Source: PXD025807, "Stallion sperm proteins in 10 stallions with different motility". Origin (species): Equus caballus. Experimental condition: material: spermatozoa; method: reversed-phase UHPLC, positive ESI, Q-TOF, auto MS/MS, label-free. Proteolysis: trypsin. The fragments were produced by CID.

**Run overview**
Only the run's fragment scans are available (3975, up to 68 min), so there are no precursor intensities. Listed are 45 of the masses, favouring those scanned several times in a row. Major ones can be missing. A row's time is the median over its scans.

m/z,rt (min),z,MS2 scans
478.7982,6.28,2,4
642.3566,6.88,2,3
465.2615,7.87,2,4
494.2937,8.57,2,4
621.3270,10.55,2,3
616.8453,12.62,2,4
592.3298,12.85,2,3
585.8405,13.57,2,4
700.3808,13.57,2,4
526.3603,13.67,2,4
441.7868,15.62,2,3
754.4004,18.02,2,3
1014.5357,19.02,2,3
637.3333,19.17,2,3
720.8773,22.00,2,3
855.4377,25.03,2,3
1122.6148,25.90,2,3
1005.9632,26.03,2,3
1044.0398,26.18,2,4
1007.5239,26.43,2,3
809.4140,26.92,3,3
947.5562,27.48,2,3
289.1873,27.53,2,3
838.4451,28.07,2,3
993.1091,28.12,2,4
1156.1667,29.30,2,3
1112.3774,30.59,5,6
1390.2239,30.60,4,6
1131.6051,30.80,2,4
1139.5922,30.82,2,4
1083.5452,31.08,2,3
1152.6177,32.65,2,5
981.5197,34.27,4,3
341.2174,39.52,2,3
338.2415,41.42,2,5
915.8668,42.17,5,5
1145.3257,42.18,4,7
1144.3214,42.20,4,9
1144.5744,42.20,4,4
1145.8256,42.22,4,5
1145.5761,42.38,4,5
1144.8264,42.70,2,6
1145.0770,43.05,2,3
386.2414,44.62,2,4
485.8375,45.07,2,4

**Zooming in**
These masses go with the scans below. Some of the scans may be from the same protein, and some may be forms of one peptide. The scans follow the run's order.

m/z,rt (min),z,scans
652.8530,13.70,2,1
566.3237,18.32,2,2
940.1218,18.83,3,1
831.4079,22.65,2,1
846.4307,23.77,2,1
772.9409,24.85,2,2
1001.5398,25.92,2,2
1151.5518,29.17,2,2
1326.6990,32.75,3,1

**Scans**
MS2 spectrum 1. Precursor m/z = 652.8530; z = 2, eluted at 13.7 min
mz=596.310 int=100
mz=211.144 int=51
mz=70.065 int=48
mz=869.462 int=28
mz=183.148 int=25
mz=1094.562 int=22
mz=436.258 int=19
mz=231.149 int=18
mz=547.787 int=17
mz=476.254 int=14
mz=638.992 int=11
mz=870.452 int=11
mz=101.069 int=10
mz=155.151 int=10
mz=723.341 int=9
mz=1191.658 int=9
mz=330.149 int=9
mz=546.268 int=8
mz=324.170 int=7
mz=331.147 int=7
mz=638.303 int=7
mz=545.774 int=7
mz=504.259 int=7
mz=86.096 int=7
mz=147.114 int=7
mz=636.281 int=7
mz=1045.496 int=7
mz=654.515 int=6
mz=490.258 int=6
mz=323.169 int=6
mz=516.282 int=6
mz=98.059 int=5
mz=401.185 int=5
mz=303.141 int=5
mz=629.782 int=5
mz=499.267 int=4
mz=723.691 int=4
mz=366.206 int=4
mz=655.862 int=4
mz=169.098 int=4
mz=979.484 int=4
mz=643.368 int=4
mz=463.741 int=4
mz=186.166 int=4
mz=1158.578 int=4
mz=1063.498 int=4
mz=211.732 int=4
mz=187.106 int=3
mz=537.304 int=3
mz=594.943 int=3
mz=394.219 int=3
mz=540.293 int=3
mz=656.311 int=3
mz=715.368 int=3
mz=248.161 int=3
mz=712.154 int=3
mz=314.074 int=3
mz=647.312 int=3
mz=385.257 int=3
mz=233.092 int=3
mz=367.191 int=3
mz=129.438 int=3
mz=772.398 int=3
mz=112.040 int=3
Putative peptide: IPPQPGPAAPMTK
Match probability: 0.99
Protein: IQ domain-containing protein N (A0A9L0S995)
Explained peaks:
ion	m/z
y12++	596.310
b2	211.144
imm. P	70.065
y9	869.462
a2	183.148
y11	1094.562
b4	436.258
y11++	547.787
y4	476.254
imm. Q	101.069
int(PMT)	330.149
imm. L/I	86.096
y1	147.114
y10-H2O++	490.258
int(PPQ)	323.169
b5-NH3	516.282
int(APMT)	401.185
y10++	499.267
int(PA)	169.098
y10-H2O	979.484
b12	1158.578
y7	715.368
y2	248.161
y8	772.398

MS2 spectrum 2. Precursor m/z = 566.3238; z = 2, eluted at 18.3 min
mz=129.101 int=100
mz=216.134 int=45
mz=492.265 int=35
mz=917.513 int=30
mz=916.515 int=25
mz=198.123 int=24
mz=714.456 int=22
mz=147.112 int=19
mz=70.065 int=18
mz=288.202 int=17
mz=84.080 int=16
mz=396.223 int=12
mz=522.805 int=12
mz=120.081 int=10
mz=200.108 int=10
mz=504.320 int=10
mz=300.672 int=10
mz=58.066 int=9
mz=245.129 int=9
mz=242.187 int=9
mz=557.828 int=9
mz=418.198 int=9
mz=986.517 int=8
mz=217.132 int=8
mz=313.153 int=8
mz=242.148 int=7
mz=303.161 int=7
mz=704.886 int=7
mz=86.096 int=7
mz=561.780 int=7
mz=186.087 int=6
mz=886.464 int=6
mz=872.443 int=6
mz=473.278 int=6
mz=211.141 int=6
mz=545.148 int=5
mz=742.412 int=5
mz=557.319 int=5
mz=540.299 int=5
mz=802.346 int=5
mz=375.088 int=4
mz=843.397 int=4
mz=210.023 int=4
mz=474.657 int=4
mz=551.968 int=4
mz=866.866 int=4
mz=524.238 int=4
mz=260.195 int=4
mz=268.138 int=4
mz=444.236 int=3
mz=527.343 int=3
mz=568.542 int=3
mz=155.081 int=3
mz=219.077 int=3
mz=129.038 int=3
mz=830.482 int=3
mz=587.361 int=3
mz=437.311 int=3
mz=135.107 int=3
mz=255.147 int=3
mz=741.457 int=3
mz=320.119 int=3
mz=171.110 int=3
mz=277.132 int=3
Putative peptide: SKSDPIMLLK
Match probability: 0.99
Protein: Pyruvate dehydrogenase E1 component subunit alpha (PDHA2, A0A5F5PZG6)
Explained peaks:
ion	m/z
y1-H2O	129.101
b2	216.134
y8	916.515
b2-H2O	198.123
y6	714.456
y1	147.112
imm. P	70.065
imm. K-NH3	84.080
y9++	522.805
y4	504.320
y2-H2O	242.187
b4	418.198
b3	303.161
imm. L/I	86.096
b8	872.443
prec-H2O++	557.319
y2	260.195

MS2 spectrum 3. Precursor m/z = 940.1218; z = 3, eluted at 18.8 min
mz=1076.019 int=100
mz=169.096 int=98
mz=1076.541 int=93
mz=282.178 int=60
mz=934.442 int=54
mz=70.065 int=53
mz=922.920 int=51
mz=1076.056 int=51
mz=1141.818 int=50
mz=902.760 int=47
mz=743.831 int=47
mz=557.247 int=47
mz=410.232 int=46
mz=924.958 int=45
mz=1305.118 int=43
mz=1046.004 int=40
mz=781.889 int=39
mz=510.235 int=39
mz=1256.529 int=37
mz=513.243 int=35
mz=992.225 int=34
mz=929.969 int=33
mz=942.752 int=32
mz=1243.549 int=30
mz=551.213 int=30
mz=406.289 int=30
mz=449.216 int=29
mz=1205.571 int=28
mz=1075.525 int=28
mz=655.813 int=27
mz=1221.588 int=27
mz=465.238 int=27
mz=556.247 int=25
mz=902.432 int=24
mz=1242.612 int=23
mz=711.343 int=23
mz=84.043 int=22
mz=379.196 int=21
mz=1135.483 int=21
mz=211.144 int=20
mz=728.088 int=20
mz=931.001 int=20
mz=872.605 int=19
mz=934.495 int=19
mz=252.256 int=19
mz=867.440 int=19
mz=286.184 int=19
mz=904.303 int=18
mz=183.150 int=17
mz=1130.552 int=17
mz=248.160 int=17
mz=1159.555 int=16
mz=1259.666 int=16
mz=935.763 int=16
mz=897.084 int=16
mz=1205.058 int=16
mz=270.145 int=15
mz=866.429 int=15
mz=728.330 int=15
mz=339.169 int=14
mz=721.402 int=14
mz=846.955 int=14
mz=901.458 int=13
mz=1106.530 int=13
Putative peptide: IPAQMQPTASMTNTSPQTRPVAMMTK
Match probability: 0.90
Protein: IQ domain-containing protein N (A0A9L0S995)
Explained peaks:
ion	m/z
b3	282.178
prec-NH3+++	934.442
imm. P	70.065
y25+++ isotope	902.760
b4	410.232
y4	510.235
y20++	1075.525
int(PAQMQ)	556.247
y25+++	902.432
y11-NH3	1242.612
imm. Q-NH3	84.043
y3	379.196
b2	211.144
b8	867.440
a2	183.150
y21-H2O++	1130.552
y2	248.160
y11	1259.666
y22++	1205.058
int(PTA)	270.145

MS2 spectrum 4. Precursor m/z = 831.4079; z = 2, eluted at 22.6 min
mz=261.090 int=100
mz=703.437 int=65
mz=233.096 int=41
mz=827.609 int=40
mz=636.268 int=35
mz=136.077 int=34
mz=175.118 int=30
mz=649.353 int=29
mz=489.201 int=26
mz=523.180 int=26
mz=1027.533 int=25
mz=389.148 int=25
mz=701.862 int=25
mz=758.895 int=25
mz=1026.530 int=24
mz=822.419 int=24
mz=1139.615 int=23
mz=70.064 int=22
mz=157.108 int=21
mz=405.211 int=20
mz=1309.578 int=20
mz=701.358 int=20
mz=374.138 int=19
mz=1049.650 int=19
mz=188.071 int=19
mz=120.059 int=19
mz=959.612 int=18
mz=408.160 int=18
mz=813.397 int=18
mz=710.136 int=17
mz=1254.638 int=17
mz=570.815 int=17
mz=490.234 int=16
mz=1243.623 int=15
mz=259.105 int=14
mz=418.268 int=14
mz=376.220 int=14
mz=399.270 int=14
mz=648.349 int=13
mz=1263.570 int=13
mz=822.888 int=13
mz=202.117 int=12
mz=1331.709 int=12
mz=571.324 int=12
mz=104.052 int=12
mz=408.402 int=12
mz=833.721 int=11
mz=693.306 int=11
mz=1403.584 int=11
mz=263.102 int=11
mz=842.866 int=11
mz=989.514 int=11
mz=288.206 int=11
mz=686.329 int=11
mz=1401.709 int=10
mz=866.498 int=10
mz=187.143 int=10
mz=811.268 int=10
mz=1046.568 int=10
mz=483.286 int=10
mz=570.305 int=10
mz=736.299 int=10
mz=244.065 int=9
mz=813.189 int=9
Putative peptide: MEFDIC(+57.02)YTSVLKR
Match probability: 0.90
Protein: Phosphoglycerate mutase (PGAM2, A0A9L0SBP2)
Explained peaks:
ion	m/z
b2	261.090
y6	703.437
a2	233.096
b5	636.268
imm. Y	136.077
y1	175.118
b4	523.180
y8 isotope	1027.533
int(DIC(+57.02))	389.148
y11++ isotope	701.862
y8	1026.530
y9	1139.615
y1-H2O	157.108
y11++	701.358
b3	408.160
y10	1254.638
y3-NH3	399.270
prec-NH3++	822.888
imm. M	104.052
y11	1401.709
y7	866.498
y9++	570.305

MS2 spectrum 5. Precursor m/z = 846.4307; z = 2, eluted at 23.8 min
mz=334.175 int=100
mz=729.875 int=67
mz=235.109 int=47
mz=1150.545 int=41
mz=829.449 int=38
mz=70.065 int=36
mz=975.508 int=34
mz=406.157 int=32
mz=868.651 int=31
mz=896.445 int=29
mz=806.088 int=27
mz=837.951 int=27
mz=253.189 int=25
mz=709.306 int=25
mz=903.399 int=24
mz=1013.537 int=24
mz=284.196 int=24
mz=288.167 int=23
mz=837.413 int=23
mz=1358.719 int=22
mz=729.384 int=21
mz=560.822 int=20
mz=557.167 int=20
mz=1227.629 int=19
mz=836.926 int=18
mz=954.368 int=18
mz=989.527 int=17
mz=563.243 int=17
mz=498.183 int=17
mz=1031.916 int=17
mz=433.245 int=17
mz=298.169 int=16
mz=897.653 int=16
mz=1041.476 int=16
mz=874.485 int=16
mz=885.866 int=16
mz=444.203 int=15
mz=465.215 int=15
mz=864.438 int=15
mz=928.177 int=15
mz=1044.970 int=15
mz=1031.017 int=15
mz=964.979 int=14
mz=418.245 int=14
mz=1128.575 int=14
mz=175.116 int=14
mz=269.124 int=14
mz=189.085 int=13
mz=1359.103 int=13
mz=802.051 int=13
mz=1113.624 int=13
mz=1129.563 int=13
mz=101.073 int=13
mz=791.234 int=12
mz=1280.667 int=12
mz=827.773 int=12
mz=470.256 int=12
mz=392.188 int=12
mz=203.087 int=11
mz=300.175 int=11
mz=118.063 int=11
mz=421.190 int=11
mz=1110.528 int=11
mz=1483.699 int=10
Putative peptide: AYVMVDGVFHGVLER
Match probability: 0.90
Protein: Galactosidase beta 1 like (GLB1L, A0A9L0TRA2)
Explained peaks:
ion	m/z
b3	334.175
b2	235.109
y9	1013.537
prec-H2O++	837.413
y13++	729.384
y11	1227.629
b4	465.215
y10	1128.575
y1	175.116
y8-NH3++	470.256

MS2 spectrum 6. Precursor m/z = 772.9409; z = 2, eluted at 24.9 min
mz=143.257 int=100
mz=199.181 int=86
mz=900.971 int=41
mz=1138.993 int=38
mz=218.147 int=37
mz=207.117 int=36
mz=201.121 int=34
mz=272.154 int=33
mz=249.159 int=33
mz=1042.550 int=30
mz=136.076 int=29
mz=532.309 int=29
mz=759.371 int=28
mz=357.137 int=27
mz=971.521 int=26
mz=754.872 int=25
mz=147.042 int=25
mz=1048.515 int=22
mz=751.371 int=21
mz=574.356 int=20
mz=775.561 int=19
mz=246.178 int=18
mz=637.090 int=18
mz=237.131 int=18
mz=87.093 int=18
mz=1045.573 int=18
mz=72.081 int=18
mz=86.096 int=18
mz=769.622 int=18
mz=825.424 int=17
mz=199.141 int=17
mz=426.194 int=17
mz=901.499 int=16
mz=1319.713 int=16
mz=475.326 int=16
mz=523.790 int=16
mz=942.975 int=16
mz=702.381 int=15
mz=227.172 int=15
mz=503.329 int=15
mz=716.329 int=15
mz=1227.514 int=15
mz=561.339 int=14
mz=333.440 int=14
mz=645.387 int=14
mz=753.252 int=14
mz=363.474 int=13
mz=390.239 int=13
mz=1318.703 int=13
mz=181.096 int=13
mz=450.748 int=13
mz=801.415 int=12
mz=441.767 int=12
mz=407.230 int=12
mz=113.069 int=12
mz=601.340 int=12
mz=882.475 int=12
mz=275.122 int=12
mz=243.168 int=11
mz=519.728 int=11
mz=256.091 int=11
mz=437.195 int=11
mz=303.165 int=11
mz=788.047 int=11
Putative peptide: IIYIAAVEAFHVAK
Match probability: 0.99
Protein: Mitochondria-eating protein (SPATA18, A0A3Q2GWW7)
Explained peaks:
ion	m/z
a2	199.181
y2	218.147
y2-NH3	201.121
y10	1042.550
imm. Y	136.076
y9	971.521
b5	574.356
imm. V	72.081
imm. L/I	86.096
y12 isotope	1319.713
a4	475.326
b2	227.172
b4	503.329
b6	645.387
b3	390.239
y12	1318.703
y8++	450.748
y7	801.415
y5	601.340
y8-H2O	882.475

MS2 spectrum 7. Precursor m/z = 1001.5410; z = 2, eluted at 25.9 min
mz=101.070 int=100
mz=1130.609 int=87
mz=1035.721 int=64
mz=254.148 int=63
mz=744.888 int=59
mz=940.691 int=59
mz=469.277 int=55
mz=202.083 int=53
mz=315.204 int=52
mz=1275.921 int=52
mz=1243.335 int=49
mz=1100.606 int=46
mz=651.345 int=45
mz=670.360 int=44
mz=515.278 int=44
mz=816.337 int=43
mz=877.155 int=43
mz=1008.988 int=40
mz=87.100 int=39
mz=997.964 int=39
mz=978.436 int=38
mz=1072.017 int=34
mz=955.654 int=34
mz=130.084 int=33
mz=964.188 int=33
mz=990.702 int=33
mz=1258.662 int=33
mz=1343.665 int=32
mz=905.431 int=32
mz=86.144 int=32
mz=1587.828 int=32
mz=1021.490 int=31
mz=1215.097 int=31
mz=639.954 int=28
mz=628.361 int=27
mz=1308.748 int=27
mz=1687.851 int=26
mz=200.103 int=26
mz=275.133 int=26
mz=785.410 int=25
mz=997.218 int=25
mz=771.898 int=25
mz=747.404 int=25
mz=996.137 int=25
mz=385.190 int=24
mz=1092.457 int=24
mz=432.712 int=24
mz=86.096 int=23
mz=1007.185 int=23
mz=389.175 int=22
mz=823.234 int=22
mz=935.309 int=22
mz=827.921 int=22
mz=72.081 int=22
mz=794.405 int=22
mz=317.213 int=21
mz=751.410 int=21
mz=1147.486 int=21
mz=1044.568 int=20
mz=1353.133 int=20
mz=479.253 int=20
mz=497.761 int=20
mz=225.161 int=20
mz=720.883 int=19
Putative peptide: AQPAGNAHGGGGGGPRILRTR with an M+2 precursor
Match probability: 0.25
Not ruled out: VQSISLGQGQGPIAEKM(+15.99)IK with an M+2 precursor, 0.20
Explained peaks, assuming the first:
ion	m/z
imm. Q	101.070
b2	200.103
imm. L/I	86.096

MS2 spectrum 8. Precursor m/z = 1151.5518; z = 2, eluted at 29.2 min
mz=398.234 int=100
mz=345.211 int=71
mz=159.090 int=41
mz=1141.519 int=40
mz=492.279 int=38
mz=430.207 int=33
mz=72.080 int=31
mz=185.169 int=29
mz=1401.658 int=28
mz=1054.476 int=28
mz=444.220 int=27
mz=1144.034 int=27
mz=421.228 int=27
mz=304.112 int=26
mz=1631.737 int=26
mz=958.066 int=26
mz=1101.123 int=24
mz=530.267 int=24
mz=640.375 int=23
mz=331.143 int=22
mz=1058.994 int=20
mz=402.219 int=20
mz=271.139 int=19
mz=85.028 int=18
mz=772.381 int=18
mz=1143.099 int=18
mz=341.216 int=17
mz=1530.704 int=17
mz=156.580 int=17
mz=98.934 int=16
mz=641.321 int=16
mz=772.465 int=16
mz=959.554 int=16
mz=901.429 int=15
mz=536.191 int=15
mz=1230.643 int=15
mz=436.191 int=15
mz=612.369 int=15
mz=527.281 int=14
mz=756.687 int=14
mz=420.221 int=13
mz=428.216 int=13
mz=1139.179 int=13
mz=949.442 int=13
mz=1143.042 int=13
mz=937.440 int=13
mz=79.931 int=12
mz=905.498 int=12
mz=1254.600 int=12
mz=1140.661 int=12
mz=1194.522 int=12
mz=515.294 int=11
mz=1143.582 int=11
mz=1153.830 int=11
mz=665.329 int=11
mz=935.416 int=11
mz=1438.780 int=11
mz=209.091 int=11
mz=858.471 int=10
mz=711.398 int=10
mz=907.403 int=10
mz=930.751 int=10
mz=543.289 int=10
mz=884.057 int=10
Putative peptide: VSGWLQTEFLSFQDGDFPTK
Match probability: 0.99
Protein: Acrosin-binding protein (ACRBP, A0A9L0R2I4)
Explained peaks:
ion	m/z
y3	345.211
imm. W	159.090
y10	1141.519
y4	492.279
b4	430.207
imm. V	72.080
y12	1401.658
y9	1054.476
int(SGWL)	444.220
y14	1631.737
y13	1530.704
b8	901.429
prec-NH3++	1143.042
y11	1254.600
a5	515.294
b10-H2O	1143.582
y8	907.403
b5	543.289

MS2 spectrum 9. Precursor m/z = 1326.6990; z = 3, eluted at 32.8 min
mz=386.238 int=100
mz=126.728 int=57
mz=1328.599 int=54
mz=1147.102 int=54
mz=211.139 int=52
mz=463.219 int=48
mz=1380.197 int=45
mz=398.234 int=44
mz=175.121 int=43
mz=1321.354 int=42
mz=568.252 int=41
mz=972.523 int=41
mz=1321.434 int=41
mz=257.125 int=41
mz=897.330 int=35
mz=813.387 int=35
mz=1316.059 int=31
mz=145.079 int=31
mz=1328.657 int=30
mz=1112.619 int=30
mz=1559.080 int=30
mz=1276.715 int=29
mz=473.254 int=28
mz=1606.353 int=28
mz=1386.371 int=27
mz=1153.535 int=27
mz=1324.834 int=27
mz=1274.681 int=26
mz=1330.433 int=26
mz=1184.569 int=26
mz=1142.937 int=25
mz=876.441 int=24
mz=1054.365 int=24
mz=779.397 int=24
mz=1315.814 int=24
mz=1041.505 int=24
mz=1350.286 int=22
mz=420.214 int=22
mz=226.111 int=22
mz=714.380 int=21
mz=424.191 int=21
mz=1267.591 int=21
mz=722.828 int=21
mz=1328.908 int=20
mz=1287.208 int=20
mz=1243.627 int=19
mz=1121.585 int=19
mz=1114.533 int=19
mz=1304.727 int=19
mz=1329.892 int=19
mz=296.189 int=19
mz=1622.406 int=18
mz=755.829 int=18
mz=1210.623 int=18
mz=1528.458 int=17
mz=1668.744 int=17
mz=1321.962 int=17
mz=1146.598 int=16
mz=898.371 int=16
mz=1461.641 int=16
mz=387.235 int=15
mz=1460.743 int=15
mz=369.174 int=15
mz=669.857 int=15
Putative peptide: HLEGMSDQAIMDLNLPTGIPIVYELDAALKPTKPMR
Match probability: 0.50
Protein: Phosphoglycerate mutase (PGAM2, A0A9L0SBP2), if the peptide is right
Explained peaks:
ion	m/z
y1	175.121
b5	568.252
b15	1668.744
b8	898.371

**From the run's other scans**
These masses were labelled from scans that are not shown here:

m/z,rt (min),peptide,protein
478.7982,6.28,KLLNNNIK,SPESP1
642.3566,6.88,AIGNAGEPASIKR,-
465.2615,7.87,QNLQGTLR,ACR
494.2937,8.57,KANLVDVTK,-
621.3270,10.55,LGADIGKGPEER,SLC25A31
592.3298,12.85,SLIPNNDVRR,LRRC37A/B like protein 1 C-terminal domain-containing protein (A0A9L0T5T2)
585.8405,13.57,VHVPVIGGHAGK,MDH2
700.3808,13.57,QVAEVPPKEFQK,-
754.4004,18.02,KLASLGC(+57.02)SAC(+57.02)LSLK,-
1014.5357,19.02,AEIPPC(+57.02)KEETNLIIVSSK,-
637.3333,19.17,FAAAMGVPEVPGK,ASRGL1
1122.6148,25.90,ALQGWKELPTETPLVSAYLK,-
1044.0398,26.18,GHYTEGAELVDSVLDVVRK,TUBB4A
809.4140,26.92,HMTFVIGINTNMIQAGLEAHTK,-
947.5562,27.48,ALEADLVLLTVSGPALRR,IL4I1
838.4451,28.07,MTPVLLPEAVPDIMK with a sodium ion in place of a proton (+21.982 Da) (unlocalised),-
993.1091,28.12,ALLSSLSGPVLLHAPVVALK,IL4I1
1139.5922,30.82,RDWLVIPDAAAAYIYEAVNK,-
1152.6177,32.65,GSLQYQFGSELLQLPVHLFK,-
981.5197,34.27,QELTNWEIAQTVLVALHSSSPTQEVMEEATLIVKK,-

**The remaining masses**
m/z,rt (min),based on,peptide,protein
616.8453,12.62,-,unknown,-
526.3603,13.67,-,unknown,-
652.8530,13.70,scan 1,IPPQPGPAAPMTK,IQ domain-containing protein N (A0A9L0S995)
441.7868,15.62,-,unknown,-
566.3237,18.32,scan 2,SKSDPIMLLK,PDHA2
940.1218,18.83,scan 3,IPAQMQPTASMTNTSPQTRPVAMMTK,IQ domain-containing protein N (A0A9L0S995)
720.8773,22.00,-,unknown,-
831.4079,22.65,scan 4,MEFDIC(+57.02)YTSVLKR,PGAM2
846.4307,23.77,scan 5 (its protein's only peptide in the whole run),AYVMVDGVFHGVLER,GLB1L (rests on one peptide)
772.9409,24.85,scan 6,IIYIAAVEAFHVAK,SPATA18
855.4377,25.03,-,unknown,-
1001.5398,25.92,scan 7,AQPAGNAHGGGGGGPRILRTR with an M+2 precursor (only a guess),-
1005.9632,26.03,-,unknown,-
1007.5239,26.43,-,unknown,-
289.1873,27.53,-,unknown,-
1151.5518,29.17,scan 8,VSGWLQTEFLSFQDGDFPTK,ACRBP
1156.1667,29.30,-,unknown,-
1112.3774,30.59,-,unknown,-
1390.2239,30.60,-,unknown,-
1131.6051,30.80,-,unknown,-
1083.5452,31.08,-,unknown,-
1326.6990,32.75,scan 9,HLEGMSDQAIMDLNLPTGIPIVYELDAALKPTKPMR (uncertain),"PGAM2, if the peptide is right"
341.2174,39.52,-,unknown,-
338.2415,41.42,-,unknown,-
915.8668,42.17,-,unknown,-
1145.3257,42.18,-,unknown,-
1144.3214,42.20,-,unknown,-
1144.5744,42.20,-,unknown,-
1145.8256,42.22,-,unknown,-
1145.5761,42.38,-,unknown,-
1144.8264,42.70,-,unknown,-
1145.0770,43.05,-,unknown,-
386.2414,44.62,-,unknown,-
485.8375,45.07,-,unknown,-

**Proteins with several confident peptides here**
- Scans 1 and 3: 2 peptides of IQ domain-containing protein N (A0A9L0S995). These scans cover residues 529-567 of its 3469 residues.